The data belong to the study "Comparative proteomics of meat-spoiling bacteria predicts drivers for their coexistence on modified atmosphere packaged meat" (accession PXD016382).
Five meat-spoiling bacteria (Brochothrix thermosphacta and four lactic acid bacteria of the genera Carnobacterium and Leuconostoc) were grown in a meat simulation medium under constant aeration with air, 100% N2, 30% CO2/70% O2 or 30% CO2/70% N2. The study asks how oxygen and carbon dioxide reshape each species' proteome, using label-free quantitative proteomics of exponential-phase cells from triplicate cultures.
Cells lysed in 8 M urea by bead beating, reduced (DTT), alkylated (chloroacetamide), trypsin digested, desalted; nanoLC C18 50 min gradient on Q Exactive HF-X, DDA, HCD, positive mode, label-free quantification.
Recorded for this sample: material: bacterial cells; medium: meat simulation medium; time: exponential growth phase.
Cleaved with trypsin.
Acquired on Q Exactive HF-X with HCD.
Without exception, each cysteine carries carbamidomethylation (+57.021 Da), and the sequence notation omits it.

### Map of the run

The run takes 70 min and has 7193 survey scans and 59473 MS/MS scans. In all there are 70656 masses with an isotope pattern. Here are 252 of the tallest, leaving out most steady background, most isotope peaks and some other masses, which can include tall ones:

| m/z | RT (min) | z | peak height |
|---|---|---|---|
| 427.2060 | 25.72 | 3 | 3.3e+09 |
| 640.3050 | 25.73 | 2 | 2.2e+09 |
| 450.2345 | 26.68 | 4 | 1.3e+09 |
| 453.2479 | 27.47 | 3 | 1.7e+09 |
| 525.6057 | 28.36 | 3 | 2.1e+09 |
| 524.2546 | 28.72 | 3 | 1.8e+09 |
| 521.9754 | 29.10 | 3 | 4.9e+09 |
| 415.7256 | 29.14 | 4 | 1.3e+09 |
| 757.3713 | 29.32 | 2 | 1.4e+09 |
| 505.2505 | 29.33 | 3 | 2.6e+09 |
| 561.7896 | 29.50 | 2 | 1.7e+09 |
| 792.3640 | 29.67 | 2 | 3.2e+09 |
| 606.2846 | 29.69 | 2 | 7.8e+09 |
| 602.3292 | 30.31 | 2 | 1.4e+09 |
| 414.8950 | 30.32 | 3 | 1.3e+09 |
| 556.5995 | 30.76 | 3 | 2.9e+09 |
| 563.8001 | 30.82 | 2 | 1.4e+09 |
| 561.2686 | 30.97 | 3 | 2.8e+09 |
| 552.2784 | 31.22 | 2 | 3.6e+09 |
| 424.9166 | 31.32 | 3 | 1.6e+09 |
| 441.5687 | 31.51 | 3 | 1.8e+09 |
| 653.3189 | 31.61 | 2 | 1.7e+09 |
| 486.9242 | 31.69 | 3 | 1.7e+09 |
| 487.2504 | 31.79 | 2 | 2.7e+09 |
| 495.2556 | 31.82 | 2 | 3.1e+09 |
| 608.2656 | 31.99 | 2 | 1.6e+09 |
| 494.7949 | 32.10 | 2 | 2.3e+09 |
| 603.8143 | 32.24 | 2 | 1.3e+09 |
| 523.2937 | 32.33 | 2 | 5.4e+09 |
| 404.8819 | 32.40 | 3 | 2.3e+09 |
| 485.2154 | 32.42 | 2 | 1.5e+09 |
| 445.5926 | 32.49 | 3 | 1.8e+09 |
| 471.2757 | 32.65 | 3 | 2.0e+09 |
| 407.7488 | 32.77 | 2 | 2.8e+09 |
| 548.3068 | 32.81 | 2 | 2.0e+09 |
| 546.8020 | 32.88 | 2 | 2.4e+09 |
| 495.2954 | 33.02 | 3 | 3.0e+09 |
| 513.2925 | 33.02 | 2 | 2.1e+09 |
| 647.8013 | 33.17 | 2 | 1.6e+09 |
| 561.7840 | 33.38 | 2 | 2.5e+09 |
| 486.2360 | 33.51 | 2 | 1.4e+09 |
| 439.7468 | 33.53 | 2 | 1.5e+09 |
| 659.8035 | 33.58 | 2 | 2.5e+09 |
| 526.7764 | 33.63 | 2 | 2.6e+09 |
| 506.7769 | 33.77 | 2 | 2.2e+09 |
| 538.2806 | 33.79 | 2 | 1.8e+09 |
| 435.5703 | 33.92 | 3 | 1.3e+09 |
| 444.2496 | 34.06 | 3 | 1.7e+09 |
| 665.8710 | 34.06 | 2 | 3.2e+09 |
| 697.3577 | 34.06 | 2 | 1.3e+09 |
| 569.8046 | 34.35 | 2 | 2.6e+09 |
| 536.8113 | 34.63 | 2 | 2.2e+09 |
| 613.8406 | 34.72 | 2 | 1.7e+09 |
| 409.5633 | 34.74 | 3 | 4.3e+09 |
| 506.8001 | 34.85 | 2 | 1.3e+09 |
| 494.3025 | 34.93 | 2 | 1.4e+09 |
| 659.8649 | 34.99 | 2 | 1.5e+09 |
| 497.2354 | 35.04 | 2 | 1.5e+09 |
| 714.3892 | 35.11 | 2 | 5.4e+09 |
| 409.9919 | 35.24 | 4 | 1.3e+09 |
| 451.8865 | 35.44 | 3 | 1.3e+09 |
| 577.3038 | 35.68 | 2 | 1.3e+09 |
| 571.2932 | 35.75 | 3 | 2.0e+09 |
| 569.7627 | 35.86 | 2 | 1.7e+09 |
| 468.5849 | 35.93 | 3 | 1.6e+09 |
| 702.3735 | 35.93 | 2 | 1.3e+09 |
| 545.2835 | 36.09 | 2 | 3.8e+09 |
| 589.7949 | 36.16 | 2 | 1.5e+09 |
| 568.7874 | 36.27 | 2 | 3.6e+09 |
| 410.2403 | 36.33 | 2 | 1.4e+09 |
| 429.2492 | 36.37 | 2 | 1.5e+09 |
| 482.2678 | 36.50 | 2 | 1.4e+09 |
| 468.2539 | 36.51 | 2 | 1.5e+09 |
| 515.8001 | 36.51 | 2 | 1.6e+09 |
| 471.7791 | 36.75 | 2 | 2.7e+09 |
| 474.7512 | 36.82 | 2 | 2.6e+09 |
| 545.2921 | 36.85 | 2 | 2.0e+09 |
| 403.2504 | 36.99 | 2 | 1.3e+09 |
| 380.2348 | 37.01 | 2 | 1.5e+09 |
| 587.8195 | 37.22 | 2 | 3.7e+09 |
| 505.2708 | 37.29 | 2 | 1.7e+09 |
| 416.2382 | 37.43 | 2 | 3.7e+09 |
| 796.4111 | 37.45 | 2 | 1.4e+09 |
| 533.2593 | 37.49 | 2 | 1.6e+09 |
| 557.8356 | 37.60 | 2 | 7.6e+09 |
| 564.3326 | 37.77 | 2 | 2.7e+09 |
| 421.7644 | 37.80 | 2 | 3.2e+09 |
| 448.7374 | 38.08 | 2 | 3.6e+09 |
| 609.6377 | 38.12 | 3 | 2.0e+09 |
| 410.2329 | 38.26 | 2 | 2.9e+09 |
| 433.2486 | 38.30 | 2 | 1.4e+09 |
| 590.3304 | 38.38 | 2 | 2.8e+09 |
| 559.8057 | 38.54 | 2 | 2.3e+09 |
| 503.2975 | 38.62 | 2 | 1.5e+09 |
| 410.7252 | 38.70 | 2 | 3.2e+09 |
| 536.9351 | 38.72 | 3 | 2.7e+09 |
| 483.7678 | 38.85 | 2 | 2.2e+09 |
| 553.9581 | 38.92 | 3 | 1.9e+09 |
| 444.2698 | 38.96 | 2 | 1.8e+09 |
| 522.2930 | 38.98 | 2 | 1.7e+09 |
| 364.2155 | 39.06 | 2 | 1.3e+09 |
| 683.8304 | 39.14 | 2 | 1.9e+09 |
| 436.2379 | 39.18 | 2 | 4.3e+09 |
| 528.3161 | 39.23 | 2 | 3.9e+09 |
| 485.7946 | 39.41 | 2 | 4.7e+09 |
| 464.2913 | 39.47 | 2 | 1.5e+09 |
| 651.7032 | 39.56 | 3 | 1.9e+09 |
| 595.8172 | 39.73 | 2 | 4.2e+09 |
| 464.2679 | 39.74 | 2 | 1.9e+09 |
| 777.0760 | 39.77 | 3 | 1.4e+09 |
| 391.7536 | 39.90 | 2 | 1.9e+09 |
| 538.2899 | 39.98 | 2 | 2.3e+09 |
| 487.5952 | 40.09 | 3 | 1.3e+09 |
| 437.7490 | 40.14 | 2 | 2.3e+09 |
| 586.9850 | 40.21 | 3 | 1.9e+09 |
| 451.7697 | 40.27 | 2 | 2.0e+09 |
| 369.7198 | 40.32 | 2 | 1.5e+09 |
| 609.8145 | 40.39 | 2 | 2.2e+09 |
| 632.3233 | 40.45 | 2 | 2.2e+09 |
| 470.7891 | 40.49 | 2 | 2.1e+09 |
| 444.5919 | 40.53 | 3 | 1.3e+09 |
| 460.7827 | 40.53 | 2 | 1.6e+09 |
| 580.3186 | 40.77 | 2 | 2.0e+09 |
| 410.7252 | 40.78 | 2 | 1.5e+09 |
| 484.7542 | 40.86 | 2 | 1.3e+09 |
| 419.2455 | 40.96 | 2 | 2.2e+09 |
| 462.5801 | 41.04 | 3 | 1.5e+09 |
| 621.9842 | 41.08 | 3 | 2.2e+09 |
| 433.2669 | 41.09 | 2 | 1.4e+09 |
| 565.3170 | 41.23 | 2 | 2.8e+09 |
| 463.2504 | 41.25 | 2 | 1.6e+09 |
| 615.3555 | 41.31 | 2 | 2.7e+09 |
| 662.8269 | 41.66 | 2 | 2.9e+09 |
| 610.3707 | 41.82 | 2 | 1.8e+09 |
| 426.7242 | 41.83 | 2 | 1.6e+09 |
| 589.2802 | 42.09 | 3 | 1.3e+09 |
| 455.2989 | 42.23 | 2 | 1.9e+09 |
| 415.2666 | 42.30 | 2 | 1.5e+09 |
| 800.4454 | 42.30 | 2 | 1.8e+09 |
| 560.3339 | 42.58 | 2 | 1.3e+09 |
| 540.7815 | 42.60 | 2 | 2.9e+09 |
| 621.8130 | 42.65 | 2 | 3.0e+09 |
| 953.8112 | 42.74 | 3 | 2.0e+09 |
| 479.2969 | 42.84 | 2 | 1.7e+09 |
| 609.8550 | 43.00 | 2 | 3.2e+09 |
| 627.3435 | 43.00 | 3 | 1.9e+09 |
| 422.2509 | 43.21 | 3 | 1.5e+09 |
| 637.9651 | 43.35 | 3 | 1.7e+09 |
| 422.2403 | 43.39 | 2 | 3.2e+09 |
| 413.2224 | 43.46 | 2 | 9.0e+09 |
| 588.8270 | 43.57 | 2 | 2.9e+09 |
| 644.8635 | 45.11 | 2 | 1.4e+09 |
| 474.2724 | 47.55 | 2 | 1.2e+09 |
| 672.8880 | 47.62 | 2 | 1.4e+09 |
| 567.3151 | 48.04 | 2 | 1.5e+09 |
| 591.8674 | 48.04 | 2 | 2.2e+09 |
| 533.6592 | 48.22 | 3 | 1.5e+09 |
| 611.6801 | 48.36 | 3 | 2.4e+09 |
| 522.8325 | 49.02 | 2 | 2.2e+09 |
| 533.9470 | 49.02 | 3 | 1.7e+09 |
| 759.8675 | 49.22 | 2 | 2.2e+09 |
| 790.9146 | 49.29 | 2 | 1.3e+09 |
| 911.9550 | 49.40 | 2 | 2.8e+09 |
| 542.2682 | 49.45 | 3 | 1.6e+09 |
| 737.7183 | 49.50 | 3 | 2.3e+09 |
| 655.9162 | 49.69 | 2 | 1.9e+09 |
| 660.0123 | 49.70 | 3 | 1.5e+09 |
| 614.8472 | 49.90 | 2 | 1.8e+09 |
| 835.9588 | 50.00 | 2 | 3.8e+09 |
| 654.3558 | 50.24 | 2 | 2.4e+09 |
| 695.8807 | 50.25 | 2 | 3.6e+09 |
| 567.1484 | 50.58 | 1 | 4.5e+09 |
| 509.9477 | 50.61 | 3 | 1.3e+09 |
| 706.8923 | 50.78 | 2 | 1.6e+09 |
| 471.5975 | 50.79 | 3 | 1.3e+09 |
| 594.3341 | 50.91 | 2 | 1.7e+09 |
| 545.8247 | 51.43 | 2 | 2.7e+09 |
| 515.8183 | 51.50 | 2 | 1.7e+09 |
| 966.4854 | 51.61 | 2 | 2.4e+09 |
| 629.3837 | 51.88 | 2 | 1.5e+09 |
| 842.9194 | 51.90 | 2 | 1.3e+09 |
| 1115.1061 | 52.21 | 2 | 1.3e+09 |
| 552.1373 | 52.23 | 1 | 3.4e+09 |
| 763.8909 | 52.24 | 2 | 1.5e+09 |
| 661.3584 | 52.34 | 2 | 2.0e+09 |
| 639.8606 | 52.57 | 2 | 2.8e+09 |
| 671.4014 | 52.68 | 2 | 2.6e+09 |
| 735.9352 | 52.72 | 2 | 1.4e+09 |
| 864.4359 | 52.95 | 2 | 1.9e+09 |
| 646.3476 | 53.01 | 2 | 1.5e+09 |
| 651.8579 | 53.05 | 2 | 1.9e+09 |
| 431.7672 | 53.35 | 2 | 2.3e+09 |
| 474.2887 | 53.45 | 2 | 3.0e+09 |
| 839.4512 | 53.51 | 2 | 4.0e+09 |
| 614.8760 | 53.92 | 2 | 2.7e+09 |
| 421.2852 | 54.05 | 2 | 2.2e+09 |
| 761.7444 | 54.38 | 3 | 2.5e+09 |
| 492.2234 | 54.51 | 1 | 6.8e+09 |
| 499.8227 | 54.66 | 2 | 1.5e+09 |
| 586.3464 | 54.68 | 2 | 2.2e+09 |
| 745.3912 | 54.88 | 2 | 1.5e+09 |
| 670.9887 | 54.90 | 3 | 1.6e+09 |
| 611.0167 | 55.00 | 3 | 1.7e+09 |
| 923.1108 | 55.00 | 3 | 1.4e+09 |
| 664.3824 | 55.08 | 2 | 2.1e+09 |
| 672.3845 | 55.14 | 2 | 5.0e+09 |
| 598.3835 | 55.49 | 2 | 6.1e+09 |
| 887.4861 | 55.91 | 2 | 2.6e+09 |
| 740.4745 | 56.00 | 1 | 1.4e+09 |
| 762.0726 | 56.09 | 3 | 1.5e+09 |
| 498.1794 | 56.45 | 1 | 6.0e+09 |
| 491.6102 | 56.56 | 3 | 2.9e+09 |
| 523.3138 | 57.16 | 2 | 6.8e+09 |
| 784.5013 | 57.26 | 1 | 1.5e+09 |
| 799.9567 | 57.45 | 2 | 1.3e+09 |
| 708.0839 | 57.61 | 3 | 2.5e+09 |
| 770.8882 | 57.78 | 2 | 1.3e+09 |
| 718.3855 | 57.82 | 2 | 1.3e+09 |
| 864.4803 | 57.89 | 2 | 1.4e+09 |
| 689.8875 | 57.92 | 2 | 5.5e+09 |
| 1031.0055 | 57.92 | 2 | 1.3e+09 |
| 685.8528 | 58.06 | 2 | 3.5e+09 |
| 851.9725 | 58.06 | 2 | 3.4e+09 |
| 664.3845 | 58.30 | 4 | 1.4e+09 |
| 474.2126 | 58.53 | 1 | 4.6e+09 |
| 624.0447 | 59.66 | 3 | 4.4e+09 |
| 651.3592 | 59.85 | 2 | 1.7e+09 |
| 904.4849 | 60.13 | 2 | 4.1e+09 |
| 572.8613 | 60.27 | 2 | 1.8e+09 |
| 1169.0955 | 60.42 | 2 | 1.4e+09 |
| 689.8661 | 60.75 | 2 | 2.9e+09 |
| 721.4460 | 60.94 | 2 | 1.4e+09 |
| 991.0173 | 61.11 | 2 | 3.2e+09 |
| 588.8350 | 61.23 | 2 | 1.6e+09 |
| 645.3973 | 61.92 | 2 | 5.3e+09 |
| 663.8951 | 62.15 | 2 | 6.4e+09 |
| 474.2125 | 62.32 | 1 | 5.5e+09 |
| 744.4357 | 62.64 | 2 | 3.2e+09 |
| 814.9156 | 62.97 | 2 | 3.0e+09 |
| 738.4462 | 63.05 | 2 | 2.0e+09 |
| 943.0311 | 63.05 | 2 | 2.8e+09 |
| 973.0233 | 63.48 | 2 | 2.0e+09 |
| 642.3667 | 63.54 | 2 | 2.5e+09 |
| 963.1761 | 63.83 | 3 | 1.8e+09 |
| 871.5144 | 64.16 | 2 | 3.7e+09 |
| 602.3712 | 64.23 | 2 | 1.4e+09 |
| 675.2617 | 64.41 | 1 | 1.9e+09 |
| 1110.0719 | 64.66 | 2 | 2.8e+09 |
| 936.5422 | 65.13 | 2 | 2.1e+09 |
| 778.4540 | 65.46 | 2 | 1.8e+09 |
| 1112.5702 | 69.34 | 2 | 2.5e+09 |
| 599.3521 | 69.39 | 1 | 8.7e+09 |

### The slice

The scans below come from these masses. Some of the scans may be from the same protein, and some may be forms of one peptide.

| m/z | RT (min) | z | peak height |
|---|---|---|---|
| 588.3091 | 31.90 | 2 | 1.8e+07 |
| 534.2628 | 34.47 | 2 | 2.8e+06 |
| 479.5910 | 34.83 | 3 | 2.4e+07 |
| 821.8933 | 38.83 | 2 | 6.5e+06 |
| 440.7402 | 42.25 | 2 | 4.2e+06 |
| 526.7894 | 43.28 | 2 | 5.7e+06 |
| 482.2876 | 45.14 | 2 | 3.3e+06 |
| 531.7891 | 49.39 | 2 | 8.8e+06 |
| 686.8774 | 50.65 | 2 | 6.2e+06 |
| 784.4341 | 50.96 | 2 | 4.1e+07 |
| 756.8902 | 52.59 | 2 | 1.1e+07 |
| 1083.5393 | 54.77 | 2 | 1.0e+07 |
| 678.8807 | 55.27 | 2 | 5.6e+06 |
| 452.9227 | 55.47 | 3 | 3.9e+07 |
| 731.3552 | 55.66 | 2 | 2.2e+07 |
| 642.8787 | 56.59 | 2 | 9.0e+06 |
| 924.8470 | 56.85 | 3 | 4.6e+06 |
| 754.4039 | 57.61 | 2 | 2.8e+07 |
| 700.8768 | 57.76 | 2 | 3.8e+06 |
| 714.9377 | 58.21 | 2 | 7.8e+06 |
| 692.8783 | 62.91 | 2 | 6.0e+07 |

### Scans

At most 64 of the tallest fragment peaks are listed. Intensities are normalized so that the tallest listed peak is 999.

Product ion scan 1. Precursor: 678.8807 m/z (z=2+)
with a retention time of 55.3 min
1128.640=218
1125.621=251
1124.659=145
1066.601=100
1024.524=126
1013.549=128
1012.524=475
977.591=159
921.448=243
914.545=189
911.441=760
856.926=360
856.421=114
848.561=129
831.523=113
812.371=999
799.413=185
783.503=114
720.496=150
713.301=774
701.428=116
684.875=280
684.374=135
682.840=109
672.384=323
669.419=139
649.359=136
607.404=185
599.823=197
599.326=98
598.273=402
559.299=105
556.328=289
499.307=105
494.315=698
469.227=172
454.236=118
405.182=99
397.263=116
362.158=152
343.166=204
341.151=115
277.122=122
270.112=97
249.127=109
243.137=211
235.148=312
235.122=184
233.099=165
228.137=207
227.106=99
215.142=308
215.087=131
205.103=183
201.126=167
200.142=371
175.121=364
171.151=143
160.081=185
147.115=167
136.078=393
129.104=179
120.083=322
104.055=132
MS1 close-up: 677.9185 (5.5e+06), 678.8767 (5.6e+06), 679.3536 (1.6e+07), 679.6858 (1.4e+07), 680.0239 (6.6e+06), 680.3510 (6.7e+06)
Top hit: MTFEQILPHLK
Estimated confidence: almost certain, 99%
Source protein: DUF2829 domain-containing protein (CKN69_03220, A0A2R7ZQX8)
Fragment matches:
| m/z | ion |
|---|---|
| 147.115 | y1 |
| 397.263 | y3 |
| 494.315 | y4 |
| 607.404 | y5 |
| 977.591 | y8 |
| 1124.659 | y9 |
| 233.099 | b2 |
| 129.104 | y1-H2O |
| 831.523 | y7-NH3 |
| 215.087 | b2-H2O |
| 362.158 | b3-H2O |
| 205.103 | a2 |
| 104.055 | imm(M) |
| 120.083 | imm(F) |

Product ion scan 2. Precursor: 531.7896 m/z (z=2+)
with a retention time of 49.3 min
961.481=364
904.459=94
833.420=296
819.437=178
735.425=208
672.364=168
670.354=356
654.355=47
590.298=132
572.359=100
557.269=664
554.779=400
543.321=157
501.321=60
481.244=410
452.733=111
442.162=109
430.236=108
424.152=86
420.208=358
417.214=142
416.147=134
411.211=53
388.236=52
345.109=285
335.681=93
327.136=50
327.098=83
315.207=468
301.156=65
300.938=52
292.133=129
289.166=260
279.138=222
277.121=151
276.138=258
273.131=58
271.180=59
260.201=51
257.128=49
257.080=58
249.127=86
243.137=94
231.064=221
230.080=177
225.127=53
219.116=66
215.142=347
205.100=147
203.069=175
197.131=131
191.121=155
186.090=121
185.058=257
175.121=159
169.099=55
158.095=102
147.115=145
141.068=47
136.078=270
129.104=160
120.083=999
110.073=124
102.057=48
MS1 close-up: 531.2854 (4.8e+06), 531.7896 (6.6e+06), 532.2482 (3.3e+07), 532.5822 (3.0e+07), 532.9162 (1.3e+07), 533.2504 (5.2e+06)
Top hit: ELFEIDPAK as its M+1 isotope
Estimated confidence: almost certain, 99%
Source protein: Putative pyruvate, phosphate dikinase regulatory protein (CKN69_09695, A0A7Z8G4J0)
Fragment matches:
| m/z | ion |
|---|---|
| 147.115 | y1 |
| 315.207 | y3 |
| 430.236 | y4 |
| 543.321 | y5 |
| 672.364 | y6 |
| 819.437 | y7 |
| 243.137 | b2 |
| 129.104 | y1-H2O |
| 654.355 | y6-H2O |
| 225.127 | b2-H2O |
| 102.057 | a1 |
| 215.142 | a2 |
| 120.083 | imm(F) |

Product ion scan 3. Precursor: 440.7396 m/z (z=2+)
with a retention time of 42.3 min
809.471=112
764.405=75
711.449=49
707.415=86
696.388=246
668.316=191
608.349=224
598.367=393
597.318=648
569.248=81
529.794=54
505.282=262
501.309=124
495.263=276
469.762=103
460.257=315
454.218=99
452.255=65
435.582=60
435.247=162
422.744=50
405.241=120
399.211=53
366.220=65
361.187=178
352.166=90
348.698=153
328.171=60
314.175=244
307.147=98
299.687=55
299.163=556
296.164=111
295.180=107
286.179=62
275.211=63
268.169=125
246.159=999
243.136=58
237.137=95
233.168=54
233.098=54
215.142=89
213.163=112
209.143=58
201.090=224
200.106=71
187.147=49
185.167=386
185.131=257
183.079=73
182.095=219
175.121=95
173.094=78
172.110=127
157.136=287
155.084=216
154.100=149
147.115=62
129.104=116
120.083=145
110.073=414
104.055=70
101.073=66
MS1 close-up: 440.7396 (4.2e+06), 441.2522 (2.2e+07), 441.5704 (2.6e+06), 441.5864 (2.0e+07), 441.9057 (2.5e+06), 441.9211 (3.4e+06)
Top hit: LVVDFCK
Estimated confidence: highly likely, 90%
Source protein: Putative pyruvate, phosphate dikinase regulatory protein (CKN69_09695, A0A7Z8G4J0)
Fragment matches:
| m/z | ion |
|---|---|
| 147.115 | y1 |
| 307.147 | y2 |
| 454.218 | y3 |
| 569.248 | y4 |
| 668.316 | y5 |
| 213.163 | b2 |
| 129.104 | y1-H2O |
| 185.167 | a2 |
| 120.083 | imm(F) |
Apparently also in the isolation window: QAIAELVHVDAR, 3+, precursor 441.25. Ions: y1 175.121, b2 200.106, y2 246.159, y3 361.187, y4 460.257, y5 597.318, y6 696.388, y7 809.471

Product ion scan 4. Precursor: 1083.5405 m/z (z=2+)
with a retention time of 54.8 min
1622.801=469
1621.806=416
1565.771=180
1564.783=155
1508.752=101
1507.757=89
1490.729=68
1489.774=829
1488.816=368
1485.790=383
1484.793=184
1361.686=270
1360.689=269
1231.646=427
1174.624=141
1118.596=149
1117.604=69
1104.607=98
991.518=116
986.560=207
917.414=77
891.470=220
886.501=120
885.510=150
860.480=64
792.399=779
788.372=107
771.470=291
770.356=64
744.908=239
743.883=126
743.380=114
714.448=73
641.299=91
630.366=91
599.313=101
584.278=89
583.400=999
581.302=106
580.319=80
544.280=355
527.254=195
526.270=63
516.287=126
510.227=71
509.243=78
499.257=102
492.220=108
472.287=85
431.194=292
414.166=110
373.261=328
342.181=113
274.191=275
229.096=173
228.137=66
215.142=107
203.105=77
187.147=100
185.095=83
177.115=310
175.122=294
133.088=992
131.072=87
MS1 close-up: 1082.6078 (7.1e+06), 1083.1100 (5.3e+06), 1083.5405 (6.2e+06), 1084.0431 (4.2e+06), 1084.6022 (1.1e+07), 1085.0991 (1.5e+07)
Top hit: not identified

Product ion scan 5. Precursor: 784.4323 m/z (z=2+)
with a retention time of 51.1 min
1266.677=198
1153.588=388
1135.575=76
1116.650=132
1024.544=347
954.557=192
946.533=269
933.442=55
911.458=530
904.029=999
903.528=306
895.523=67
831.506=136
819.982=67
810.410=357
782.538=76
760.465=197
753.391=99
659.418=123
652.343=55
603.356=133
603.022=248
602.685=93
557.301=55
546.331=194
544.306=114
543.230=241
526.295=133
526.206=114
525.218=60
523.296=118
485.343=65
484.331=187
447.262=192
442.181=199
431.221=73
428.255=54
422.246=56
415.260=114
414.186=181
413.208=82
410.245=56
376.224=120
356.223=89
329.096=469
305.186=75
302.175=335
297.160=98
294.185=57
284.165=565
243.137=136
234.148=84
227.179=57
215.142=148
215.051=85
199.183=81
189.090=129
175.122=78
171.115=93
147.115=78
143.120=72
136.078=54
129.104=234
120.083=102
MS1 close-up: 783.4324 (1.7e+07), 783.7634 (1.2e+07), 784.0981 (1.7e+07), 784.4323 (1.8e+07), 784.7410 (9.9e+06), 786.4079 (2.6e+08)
Top hit: TSIIEITGTETQFK
Estimated confidence: highly likely, 90%
Source protein: Translation initiation factor IF-2 (MX635_13720, A0AAW8RH89)
Fragment matches:
| m/z | ion |
|---|---|
| 147.115 | y1 |
| 294.185 | y2 |
| 422.246 | y3 |
| 523.296 | y4 |
| 652.343 | y5 |
| 753.391 | y6 |
| 810.410 | y7 |
| 911.458 | y8 |
| 1024.544 | y9 |
| 1153.588 | y10 |
| 1266.677 | y11 |
| 189.090 | b2 |
| 302.175 | b3 |
| 415.260 | b4 |
| 544.306 | b5 |
| 129.104 | y1-H2O |
| 1135.575 | y10-H2O |
| 284.165 | b3-H2O |
| 526.295 | b5-H2O |
| 356.223 | IIE internal |
| 120.083 | imm(F) |

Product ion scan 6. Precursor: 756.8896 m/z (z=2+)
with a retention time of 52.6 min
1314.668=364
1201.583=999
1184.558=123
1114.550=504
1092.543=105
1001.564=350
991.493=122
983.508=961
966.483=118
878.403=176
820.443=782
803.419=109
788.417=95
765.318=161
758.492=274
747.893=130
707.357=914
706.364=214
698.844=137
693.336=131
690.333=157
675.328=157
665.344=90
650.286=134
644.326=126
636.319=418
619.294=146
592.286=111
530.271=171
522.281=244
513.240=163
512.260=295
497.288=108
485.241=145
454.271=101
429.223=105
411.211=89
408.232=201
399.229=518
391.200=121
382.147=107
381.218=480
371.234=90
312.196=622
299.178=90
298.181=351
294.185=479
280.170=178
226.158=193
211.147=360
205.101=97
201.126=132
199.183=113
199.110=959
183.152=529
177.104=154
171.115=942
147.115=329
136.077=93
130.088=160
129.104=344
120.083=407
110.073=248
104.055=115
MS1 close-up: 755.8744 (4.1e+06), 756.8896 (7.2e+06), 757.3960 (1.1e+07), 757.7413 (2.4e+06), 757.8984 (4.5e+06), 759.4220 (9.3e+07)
Top hit: TPLSMYLANNNFK
Estimated confidence: almost certain, 99%
Source protein: Putative pyruvate, phosphate dikinase regulatory protein (CKN69_09695, A0A7Z8G4J0)
Fragment matches:
| m/z | ion |
|---|---|
| 147.115 | y1 |
| 294.185 | y2 |
| 408.232 | y3 |
| 636.319 | y5 |
| 707.357 | y6 |
| 820.443 | y7 |
| 983.508 | y8 |
| 1114.550 | y9 |
| 1201.583 | y10 |
| 1314.668 | y11 |
| 706.364 | y12++ |
| 199.110 | b2 |
| 312.196 | b3 |
| 399.229 | b4 |
| 530.271 | b5 |
| 693.336 | b6 |
| 129.104 | y1-H2O |
| 130.088 | y1-NH3 |
| 391.200 | y3-NH3 |
| 619.294 | y5-NH3 |
| 690.333 | y6-NH3 |
| 803.419 | y7-NH3 |
| 966.483 | y8-NH3 |
| 1184.558 | y10-NH3 |
| 592.286 | y10-H2O++ |
| 381.218 | b4-H2O |
| 512.260 | b5-H2O |
| 675.328 | b6-H2O |
| 788.417 | b7-H2O |
| 171.115 | a2 |
| 371.234 | a4 |
| 665.344 | a6 |
| 183.152 | PL-CO internal |
| 201.126 | LS internal |
| 211.147 | PL internal |
| 280.170 | PLS-H2O internal |
| 298.181 | PLS internal |
| 382.147 | SMY internal |
| 429.223 | PLSM internal |
| 104.055 | imm(M) |
| 120.083 | imm(F) |
| 136.077 | imm(Y) |

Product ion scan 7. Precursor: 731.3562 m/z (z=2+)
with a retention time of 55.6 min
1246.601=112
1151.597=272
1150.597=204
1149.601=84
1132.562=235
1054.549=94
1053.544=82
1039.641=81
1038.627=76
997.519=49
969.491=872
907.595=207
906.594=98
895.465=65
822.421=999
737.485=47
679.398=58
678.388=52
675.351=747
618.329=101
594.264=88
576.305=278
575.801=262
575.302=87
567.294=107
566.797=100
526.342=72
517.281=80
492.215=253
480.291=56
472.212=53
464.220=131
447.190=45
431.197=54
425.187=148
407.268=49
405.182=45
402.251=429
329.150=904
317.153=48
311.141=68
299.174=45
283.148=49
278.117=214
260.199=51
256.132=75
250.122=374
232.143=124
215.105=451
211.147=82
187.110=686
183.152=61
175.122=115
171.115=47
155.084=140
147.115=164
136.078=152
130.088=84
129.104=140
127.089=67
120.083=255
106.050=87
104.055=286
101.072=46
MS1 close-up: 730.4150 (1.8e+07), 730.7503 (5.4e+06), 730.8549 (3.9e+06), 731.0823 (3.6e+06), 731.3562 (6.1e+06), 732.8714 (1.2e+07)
Top hit: not identified

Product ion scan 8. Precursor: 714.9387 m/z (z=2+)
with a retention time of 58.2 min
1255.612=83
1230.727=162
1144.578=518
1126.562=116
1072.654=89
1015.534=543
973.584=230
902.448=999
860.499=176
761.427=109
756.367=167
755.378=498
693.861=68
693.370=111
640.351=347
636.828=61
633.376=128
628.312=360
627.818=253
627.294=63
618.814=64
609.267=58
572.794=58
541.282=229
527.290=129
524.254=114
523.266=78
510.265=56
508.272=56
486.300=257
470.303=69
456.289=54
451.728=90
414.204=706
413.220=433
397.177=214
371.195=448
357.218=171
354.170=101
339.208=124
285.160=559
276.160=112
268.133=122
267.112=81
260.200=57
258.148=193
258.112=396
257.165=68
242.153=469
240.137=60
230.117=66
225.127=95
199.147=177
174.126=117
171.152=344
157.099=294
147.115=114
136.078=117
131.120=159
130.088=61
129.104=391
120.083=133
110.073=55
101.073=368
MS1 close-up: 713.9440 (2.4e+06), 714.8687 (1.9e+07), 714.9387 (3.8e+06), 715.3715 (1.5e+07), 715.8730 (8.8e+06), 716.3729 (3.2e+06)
Top hit: VVSAVLVQFPELK
Estimated confidence: almost certain, 99%
Source protein: Putative pyruvate, phosphate dikinase regulatory protein (CKN69_09695, A0A7Z8G4J0)
Fragment matches:
| m/z | ion |
|---|---|
| 147.115 | y1 |
| 260.200 | y2 |
| 486.300 | y4 |
| 633.376 | y5 |
| 761.427 | y6 |
| 860.499 | y7 |
| 973.584 | y8 |
| 1072.654 | y9 |
| 1230.727 | y11 |
| 199.147 | b2 |
| 357.218 | b4 |
| 456.289 | b5 |
| 129.104 | y1-H2O |
| 130.088 | y1-NH3 |
| 339.208 | b4-H2O |
| 171.152 | a2 |
| 101.073 | imm(Q) |
| 120.083 | imm(F) |

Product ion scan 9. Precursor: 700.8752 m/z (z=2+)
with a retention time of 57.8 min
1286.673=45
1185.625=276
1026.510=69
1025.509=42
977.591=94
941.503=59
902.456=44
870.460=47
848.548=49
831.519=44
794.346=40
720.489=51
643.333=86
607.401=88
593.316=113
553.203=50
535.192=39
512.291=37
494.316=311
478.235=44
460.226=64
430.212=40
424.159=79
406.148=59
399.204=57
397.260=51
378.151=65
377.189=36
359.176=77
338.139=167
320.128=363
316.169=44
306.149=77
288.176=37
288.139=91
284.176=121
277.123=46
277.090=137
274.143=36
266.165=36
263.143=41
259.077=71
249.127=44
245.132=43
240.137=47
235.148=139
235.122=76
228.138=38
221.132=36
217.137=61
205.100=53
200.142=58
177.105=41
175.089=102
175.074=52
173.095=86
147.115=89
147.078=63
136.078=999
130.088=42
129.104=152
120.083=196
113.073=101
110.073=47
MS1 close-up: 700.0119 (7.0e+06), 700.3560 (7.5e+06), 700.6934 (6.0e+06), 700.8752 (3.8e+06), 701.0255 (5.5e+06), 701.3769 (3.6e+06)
Relative to scan 1, the neutral mass is about 43.99 Da heavier. The peaks in common include scan 1's y1, y3, y4, y5 and y8. Moved by the same mass: scan 1's b2 to 277.090.
Top hit: [+27.9949]-M[+15.9949]TFEQILPHLK
Estimated confidence: more likely than not, 75%
Other contenders: [+27.9949]-M[+15.9949]TFEQILPLHK, less likely, 15%
These differ by one swap of neighbours.
Source protein: DUF2829 domain-containing protein (CKN69_03220, A0A2R7ZQX8), if the peptide is right
Fragment matches for the leading candidate:
| m/z | ion |
|---|---|
| 147.115 | y1 |
| 397.260 | y3 |
| 494.316 | y4 |
| 607.401 | y5 |
| 720.489 | y6 |
| 848.548 | y7 |
| 977.591 | y8 |
| 277.090 | b2 |
| 424.159 | b3 |
| 553.203 | b4 |
| 794.346 | b6 |
| 129.104 | y1-H2O |
| 130.088 | y1-NH3 |
| 831.519 | y7-NH3 |
| 259.077 | b2-H2O |
| 406.148 | b3-H2O |
| 535.192 | b4-H2O |
| 110.073 | imm(H) |
| 120.083 | imm(F) |

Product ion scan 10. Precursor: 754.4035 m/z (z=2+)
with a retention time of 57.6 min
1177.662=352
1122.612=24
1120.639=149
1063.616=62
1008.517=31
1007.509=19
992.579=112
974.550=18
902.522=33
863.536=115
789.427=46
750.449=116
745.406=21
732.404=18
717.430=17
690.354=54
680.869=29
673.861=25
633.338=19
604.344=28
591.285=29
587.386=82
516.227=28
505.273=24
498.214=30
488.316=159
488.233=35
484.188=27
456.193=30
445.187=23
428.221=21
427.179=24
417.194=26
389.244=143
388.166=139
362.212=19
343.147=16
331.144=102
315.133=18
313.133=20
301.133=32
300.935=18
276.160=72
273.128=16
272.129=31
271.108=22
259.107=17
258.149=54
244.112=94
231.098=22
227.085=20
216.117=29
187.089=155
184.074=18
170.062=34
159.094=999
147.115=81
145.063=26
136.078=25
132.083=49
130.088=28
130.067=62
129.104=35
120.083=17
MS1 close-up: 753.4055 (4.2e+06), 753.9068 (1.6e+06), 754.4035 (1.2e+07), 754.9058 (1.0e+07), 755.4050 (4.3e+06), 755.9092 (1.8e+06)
Top hit: SGWGGAELYVVLEK
Estimated confidence: almost certain, 99%
Source protein: DUF2829 domain-containing protein (CKN69_03220, A0A2R7ZQX8)
Fragment matches:
| m/z | ion |
|---|---|
| 147.115 | y1 |
| 276.160 | y2 |
| 389.244 | y3 |
| 488.316 | y4 |
| 587.386 | y5 |
| 750.449 | y6 |
| 863.536 | y7 |
| 992.579 | y8 |
| 1063.616 | y9 |
| 1120.639 | y10 |
| 1177.662 | y11 |
| 145.063 | b2 |
| 331.144 | b3 |
| 388.166 | b4 |
| 445.187 | b5 |
| 516.227 | b6 |
| 129.104 | y1-H2O |
| 130.088 | y1-NH3 |
| 258.149 | y2-H2O |
| 673.861 | y12-NH3++ |
| 313.133 | b3-H2O |
| 427.179 | b5-H2O |
| 498.214 | b6-H2O |
| 417.194 | a5 |
| 488.233 | a6 |
| 216.117 | GW-CO internal |
| 244.112 | GW internal |
| 301.133 | GWG internal |
| 315.133 | GGAE internal |
| 362.212 | YVV internal |
| 505.273 | ELYV internal |
| 136.078 | imm(Y) |
| 159.094 | imm(W) |

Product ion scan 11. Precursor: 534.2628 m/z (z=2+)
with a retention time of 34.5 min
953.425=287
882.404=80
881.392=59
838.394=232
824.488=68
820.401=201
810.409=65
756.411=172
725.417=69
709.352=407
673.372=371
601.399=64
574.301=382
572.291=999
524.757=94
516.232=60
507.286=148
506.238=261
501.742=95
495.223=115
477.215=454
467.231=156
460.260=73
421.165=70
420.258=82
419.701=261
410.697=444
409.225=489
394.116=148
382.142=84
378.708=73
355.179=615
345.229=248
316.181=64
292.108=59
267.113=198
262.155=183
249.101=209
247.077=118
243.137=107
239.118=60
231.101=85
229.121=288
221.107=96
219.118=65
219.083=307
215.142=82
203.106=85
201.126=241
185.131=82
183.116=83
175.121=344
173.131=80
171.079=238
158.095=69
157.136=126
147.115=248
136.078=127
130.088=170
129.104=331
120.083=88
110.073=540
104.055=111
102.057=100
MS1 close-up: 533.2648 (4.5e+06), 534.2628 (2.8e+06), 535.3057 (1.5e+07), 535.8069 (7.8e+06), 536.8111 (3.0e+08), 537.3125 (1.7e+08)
Top hit: LDEHYFSR as its M+1 isotope
Estimated confidence: almost certain, 99%
Source protein: Putative pyruvate, phosphate dikinase regulatory protein (CKN69_09695, A0A7Z8G4J0)
Fragment matches:
| m/z | ion |
|---|---|
| 175.121 | y1 |
| 262.155 | y2 |
| 409.225 | y3 |
| 572.291 | y4 |
| 709.352 | y5 |
| 355.179 | y5++ |
| 838.394 | y6 |
| 419.701 | y6++ |
| 953.425 | y7 |
| 477.215 | y7++ |
| 229.121 | b2 |
| 495.223 | b4 |
| 158.095 | y1-NH3 |
| 410.697 | y6-H2O++ |
| 201.126 | a2 |
| 467.231 | a4 |
| 524.757 | precursor-H2O++ |
| 239.118 | EH-CO internal |
| 249.101 | EH-H2O internal |
| 267.113 | EH internal |
| 382.142 | DEH internal |
| 102.057 | imm(E) |
| 110.073 | imm(H) |
| 120.083 | imm(F) |
| 136.078 | imm(Y) |

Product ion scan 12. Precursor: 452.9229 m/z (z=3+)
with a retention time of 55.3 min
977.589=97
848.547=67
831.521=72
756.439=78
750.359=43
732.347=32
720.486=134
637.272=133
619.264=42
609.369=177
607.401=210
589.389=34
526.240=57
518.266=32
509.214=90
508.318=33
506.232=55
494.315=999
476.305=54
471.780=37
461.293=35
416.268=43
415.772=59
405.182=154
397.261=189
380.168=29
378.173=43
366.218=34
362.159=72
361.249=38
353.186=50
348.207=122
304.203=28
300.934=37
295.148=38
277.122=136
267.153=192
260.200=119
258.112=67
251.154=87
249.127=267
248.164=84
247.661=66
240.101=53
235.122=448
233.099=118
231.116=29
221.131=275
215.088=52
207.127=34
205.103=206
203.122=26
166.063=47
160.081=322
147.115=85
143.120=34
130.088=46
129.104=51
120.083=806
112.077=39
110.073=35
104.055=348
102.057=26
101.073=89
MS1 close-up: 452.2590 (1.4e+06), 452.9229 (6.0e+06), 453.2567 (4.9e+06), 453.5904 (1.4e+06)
Same neutral mass as scan 1, at another charge and at about the same time. Shared peaks include that scan's b2, y1, y3, y4, y5 and y8.
Top hit: MTFEQILPHLK
Estimated confidence: almost certain, 99%
Source protein: DUF2829 domain-containing protein (CKN69_03220, A0A2R7ZQX8)
Fragment matches:
| m/z | ion |
|---|---|
| 147.115 | y1 |
| 260.200 | y2 |
| 397.261 | y3 |
| 494.315 | y4 |
| 247.661 | y4++ |
| 607.401 | y5 |
| 304.203 | y5++ |
| 720.486 | y6 |
| 848.547 | y7 |
| 977.589 | y8 |
| 233.099 | b2 |
| 380.168 | b3 |
| 509.214 | b4 |
| 637.272 | b5 |
| 750.359 | b6 |
| 129.104 | y1-H2O |
| 130.088 | y1-NH3 |
| 476.305 | y4-H2O |
| 831.521 | y7-NH3 |
| 416.268 | y7-NH3++ |
| 215.088 | b2-H2O |
| 362.159 | b3-H2O |
| 619.264 | b5-H2O |
| 732.347 | b6-H2O |
| 205.103 | a2 |
| 207.127 | PH-CO internal |
| 221.131 | TF-CO internal |
| 231.116 | TF-H2O internal |
| 235.122 | PH internal |
| 240.101 | EQ-H2O internal |
| 249.127 | TF internal |
| 251.154 | HL internal |
| 258.112 | EQ internal |
| 277.122 | FE internal |
| 348.207 | LPH internal |
| 378.173 | TFE internal |
| 405.182 | FEQ internal |
| 461.293 | ILPH internal |
| 506.232 | TFEQ internal |
| 518.266 | FEQI internal |
| 101.073 | imm(Q) |
| 102.057 | imm(E) |
| 104.055 | imm(M) |
| 110.073 | imm(H) |
| 120.083 | imm(F) |
Apparently also in the isolation window: FFTFLTK, 2+, precursor 452.26. Ions: y2 248.164, b2 295.148, y3 361.249, y4 508.318, y5 609.369, y6 756.439

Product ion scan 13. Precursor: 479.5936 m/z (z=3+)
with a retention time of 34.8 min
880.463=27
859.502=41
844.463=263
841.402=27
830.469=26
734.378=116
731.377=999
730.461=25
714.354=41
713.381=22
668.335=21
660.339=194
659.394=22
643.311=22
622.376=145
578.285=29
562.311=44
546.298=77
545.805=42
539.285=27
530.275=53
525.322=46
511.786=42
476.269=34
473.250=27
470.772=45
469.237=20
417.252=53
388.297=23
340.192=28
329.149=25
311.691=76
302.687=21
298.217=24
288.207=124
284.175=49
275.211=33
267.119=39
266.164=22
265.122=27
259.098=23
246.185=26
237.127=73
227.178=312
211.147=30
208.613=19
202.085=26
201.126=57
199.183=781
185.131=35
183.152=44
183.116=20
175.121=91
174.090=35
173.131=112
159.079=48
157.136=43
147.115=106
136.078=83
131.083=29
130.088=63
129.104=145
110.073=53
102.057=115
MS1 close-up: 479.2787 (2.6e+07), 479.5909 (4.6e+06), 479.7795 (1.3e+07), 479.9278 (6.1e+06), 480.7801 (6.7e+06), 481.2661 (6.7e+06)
Top hit: TGTSPLEEPGALHK
Estimated confidence: highly likely, 90%
Source protein: Putative pyruvate, phosphate dikinase regulatory protein (CKN69_09695, A0A7Z8G4J0)
Fragment matches:
| m/z | ion |
|---|---|
| 147.115 | y1 |
| 284.175 | y2 |
| 525.322 | y5 |
| 622.376 | y6 |
| 311.691 | y6++ |
| 880.463 | y8 |
| 545.805 | y10++ |
| 159.079 | b2 |
| 129.104 | y1-H2O |
| 130.088 | y1-NH3 |
| 266.164 | y2-H2O |
| 329.149 | b4-H2O |
| 539.285 | b6-H2O |
| 668.335 | b7-H2O |
| 131.083 | a2 |
| 102.057 | imm(E) |
| 110.073 | imm(H) |
Apparently also in the isolation window: ILANEEIR, 2+, precursor 479.28. Ions: y1 175.121, b2 227.178, y2 288.207, b3 298.217, y3 417.252, y4 546.298, y5 660.339, y6 731.377, y7 844.463

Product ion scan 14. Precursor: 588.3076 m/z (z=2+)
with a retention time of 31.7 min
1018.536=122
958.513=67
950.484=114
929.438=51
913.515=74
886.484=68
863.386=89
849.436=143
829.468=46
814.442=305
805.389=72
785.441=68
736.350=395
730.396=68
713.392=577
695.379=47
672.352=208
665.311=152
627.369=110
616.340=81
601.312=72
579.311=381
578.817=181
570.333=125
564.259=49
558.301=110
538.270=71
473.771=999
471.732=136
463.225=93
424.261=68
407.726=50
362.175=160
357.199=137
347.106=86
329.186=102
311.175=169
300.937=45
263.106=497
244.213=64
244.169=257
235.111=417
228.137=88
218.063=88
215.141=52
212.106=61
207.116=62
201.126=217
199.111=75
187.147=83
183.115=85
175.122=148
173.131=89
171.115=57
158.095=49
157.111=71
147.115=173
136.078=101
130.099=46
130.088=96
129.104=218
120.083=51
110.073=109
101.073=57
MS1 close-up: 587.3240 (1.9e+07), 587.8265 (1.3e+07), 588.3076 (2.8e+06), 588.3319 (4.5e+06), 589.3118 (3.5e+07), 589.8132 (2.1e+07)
Top hit: DFVTPPDKEK
Estimated confidence: almost certain, 99%
Source protein: Teichoic acid D-alanyltransferase (dltB, A0AAW8RBD2)
Fragment matches:
| m/z | ion |
|---|---|
| 147.115 | y1 |
| 616.340 | y5 |
| 713.392 | y6 |
| 357.199 | y6++ |
| 814.442 | y7 |
| 407.726 | y7++ |
| 913.515 | y8 |
| 263.106 | b2 |
| 362.175 | b3 |
| 463.225 | b4 |
| 129.104 | y1-H2O |
| 130.088 | y1-NH3 |
| 695.379 | y6-H2O |
| 235.111 | a2 |
| 120.083 | imm(F) |

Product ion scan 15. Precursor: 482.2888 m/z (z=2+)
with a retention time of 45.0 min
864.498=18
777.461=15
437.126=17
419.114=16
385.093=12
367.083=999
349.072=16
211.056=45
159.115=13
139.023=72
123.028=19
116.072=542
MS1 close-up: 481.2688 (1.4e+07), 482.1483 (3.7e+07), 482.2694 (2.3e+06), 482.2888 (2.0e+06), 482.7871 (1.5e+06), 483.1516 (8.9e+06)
Top hit: VSAIEFAVK
Estimated confidence: highly likely, 90%
Source protein: Putative pyruvate, phosphate dikinase regulatory protein (CKN69_09695, A0A7Z8G4J0)
Fragment matches:
| m/z | ion |
|---|---|
| 777.461 | y7 |
| 864.498 | y8 |
| 159.115 | a2 |

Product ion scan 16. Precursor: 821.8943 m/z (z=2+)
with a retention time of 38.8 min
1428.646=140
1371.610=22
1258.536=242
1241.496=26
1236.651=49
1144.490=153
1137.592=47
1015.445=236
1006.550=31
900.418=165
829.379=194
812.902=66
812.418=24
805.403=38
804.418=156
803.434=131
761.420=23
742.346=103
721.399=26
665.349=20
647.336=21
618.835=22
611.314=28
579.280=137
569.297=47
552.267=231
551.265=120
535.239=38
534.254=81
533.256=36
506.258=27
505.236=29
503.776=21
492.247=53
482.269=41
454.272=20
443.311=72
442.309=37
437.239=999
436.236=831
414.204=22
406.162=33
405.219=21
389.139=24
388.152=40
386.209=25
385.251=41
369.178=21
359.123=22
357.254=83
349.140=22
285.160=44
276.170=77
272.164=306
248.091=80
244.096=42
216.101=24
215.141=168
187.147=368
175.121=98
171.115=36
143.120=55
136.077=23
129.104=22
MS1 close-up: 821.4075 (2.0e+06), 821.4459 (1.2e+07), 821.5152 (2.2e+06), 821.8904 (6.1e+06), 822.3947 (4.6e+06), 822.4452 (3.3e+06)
Top hit: TLGLNEDASYSSETR
Estimated confidence: almost certain, 99%
Source protein: Putative pyruvate, phosphate dikinase regulatory protein (CKN69_09695, A0A7Z8G4J0)
Fragment matches:
| m/z | ion |
|---|---|
| 175.121 | y1 |
| 276.170 | y2 |
| 405.219 | y3 |
| 492.247 | y4 |
| 579.280 | y5 |
| 742.346 | y6 |
| 829.379 | y7 |
| 900.418 | y8 |
| 1015.445 | y9 |
| 1144.490 | y10 |
| 1258.536 | y11 |
| 1371.610 | y12 |
| 1428.646 | y13 |
| 215.141 | b2 |
| 272.164 | b3 |
| 385.251 | b4 |
| 1241.496 | y11-NH3 |
| 482.269 | b5-NH3 |
| 611.314 | b6-NH3 |
| 187.147 | a2 |
| 357.254 | a4 |
| 143.120 | LG-CO internal |
| 171.115 | LG internal |
| 216.101 | NE-CO internal |
| 244.096 | NE internal |
| 285.160 | GLN internal |
| 359.123 | NED internal |
| 414.204 | GLNE internal |
| 136.077 | imm(Y) |

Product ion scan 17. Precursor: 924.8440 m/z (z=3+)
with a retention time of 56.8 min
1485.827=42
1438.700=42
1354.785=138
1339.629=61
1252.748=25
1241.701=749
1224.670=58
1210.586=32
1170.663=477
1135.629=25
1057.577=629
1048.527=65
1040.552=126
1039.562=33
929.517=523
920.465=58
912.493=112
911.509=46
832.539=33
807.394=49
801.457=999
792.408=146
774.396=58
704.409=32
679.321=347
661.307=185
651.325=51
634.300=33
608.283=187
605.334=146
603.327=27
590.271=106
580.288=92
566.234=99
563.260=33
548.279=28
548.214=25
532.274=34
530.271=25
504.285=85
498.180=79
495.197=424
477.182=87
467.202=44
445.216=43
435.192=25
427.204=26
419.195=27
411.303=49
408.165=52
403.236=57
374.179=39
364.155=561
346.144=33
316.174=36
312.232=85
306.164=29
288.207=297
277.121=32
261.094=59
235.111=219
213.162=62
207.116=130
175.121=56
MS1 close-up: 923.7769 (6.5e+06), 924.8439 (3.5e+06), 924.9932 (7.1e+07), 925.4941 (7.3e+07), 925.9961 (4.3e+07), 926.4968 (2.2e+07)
Top hit: none found

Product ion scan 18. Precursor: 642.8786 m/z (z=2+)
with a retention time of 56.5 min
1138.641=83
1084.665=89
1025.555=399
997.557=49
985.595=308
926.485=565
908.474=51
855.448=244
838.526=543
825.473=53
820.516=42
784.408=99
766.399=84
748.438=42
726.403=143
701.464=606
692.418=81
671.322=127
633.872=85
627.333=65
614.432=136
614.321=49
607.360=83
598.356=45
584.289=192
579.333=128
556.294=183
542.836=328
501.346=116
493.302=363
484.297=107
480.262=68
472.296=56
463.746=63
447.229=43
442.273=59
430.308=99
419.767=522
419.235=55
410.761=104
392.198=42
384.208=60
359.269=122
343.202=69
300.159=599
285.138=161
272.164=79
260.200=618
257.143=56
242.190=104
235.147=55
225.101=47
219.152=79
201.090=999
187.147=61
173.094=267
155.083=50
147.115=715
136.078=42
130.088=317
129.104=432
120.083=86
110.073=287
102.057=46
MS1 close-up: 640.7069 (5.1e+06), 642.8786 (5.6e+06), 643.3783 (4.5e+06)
Top hit: unknown

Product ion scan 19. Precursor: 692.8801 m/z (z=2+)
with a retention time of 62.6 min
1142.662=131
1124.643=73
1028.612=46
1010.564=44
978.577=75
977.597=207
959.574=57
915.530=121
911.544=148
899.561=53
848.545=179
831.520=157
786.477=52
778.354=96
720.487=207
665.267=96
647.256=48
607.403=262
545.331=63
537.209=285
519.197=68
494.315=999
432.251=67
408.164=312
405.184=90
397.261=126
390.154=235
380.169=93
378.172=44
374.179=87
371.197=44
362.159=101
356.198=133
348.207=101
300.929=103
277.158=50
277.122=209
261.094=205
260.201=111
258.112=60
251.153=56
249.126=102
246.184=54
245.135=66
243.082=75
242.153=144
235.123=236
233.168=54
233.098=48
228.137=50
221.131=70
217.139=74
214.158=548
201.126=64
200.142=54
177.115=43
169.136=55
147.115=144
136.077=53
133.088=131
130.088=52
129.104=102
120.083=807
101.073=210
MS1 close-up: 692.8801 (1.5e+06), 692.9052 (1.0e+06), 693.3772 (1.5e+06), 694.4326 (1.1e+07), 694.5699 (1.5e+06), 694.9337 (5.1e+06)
Against scan 12, the neutral mass is about 28.00 Da heavier. Recurring here: scan 12's y1, y2, y3, y4, y5, y6, y7 and y8. Shifted by that mass: scan 12's b2 to 261.094, b3 to 408.164, b4 to 537.209, b5 to 665.267, b6 to 778.354.
Top hit: [+27.9949]-MTFEQILPHLK
Estimated confidence: highly likely, 85%
Source protein: DUF2829 domain-containing protein (CKN69_03220, A0A2R7ZQX8)
Fragment matches:
| m/z | ion |
|---|---|
| 147.115 | y1 |
| 260.201 | y2 |
| 397.261 | y3 |
| 494.315 | y4 |
| 607.403 | y5 |
| 720.487 | y6 |
| 848.545 | y7 |
| 977.597 | y8 |
| 261.094 | b2 |
| 408.164 | b3 |
| 537.209 | b4 |
| 665.267 | b5 |
| 778.354 | b6 |
| 129.104 | y1-H2O |
| 130.088 | y1-NH3 |
| 831.520 | y7-NH3 |
| 959.574 | y8-H2O |
| 243.082 | b2-H2O |
| 390.154 | b3-H2O |
| 519.197 | b4-H2O |
| 647.256 | b5-H2O |
| 233.098 | a2 |
| 380.169 | a3 |
| 214.158 | QI-CO internal |
| 221.131 | TF-CO internal |
| 235.123 | PH internal |
| 242.153 | QI internal |
| 249.126 | TF internal |
| 251.153 | HL internal |
| 258.112 | EQ internal |
| 277.122 | FE internal |
| 348.207 | LPH internal |
| 371.197 | EQI internal |
| 378.172 | TFE internal |
| 405.184 | FEQ internal |
| 101.073 | imm(Q) |
| 120.083 | imm(F) |

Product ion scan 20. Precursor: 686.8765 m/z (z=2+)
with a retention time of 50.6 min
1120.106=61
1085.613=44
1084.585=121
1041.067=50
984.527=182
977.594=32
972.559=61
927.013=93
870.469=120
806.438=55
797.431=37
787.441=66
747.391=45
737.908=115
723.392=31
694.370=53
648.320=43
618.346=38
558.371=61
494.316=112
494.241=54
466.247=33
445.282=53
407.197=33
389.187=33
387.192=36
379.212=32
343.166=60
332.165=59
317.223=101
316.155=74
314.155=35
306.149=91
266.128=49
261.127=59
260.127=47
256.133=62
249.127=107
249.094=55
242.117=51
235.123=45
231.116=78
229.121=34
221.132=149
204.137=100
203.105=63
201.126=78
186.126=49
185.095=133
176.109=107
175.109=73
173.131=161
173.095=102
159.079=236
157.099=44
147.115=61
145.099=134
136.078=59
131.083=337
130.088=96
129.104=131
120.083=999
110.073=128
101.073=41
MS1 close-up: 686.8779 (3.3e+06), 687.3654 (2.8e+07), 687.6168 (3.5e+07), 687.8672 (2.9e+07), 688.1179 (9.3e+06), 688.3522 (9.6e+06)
Relative to scan 12, this peptide measures about 15.99 Da heavier. The peaks in common include scan 12's y1, y4 and y8. Shifted by that mass: scan 12's b2 to 249.094.
Top hit: M[+15.9949]TFEQILPHLK
Estimated confidence: about even, 50%
Source protein: DUF2829 domain-containing protein (CKN69_03220, A0A2R7ZQX8), if the peptide is right
Fragment matches:
| m/z | ion |
|---|---|
| 147.115 | y1 |
| 494.316 | y4 |
| 977.594 | y8 |
| 249.094 | b2 |
| 130.088 | y1-NH3 |
| 110.073 | imm(H) |
| 120.083 | imm(F) |

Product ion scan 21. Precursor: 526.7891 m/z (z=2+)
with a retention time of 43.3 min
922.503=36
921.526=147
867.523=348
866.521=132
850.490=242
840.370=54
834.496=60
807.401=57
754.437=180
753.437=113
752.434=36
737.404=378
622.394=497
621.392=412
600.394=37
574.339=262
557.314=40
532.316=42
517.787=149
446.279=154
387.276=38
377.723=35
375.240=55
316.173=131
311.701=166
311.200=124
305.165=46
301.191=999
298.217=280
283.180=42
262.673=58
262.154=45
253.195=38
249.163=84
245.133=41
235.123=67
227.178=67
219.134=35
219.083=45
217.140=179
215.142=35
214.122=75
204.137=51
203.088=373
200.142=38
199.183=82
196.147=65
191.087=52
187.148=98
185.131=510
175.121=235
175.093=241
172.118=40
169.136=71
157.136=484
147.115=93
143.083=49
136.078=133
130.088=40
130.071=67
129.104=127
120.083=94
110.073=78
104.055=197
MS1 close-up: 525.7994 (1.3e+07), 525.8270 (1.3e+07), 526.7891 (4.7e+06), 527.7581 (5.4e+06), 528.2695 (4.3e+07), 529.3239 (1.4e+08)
Top hit: none found

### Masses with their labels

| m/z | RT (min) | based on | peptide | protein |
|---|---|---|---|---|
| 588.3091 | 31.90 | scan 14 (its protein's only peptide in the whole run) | DFVTPPDKEK | dltB (rests on one peptide) |
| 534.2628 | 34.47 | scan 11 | LDEHYFSR as its M+1 isotope | Putative pyruvate, phosphate dikinase regulatory protein (A0A7Z8G4J0) |
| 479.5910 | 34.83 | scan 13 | TGTSPLEEPGALHK | Putative pyruvate, phosphate dikinase regulatory protein (A0A7Z8G4J0) |
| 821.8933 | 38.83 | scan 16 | TLGLNEDASYSSETR | Putative pyruvate, phosphate dikinase regulatory protein (A0A7Z8G4J0) |
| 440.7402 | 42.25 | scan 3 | LVVDFCK | Putative pyruvate, phosphate dikinase regulatory protein (A0A7Z8G4J0) |
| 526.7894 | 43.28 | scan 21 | no label | - |
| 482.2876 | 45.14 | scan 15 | VSAIEFAVK | Putative pyruvate, phosphate dikinase regulatory protein (A0A7Z8G4J0) |
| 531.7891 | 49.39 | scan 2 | ELFEIDPAK as its M+1 isotope | Putative pyruvate, phosphate dikinase regulatory protein (A0A7Z8G4J0) |
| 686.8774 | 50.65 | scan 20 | M[+15.9949]TFEQILPHLK (uncertain) | DUF2829 domain-containing protein (A0A2R7ZQX8), if the peptide is right |
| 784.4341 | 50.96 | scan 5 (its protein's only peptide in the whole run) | TSIIEITGTETQFK | Translation initiation factor IF-2 (A0AAW8RH89) (rests on one peptide) |
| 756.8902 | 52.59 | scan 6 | TPLSMYLANNNFK | Putative pyruvate, phosphate dikinase regulatory protein (A0A7Z8G4J0) |
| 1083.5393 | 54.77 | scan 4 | no label | - |
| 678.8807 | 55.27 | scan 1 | MTFEQILPHLK | DUF2829 domain-containing protein (A0A2R7ZQX8) |
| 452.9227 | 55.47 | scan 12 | MTFEQILPHLK | DUF2829 domain-containing protein (A0A2R7ZQX8) |
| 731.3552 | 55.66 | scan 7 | no label | - |
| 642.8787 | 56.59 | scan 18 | no label | - |
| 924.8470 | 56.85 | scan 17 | no label | - |
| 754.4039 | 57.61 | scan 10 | SGWGGAELYVVLEK | DUF2829 domain-containing protein (A0A2R7ZQX8) |
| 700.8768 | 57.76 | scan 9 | [+27.9949]-M[+15.9949]TFEQILPHLK (uncertain) | DUF2829 domain-containing protein (A0A2R7ZQX8), if the peptide is right |
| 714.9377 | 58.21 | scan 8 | VVSAVLVQFPELK | Putative pyruvate, phosphate dikinase regulatory protein (A0A7Z8G4J0) |
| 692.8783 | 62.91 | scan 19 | [+27.9949]-MTFEQILPHLK | DUF2829 domain-containing protein (A0A2R7ZQX8) |

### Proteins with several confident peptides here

- Scans 1, 10, 12 and 19: 2 peptides of DUF2829 domain-containing protein (CKN69_03220, A0A2R7ZQX8). These scans cover residues 1-11 and 19-32 of its 73 residues. Scans 9 and 20 may belong here too.
- Scans 2, 3, 6, 8, 11, 13, 15 and 16: 8 peptides of Putative pyruvate, phosphate dikinase regulatory protein (CKN69_09695, A0A7Z8G4J0). These scans cover residues 21-33, 75-81, 102-132, 158-170, 185-193 and 214-228 of its 266 residues.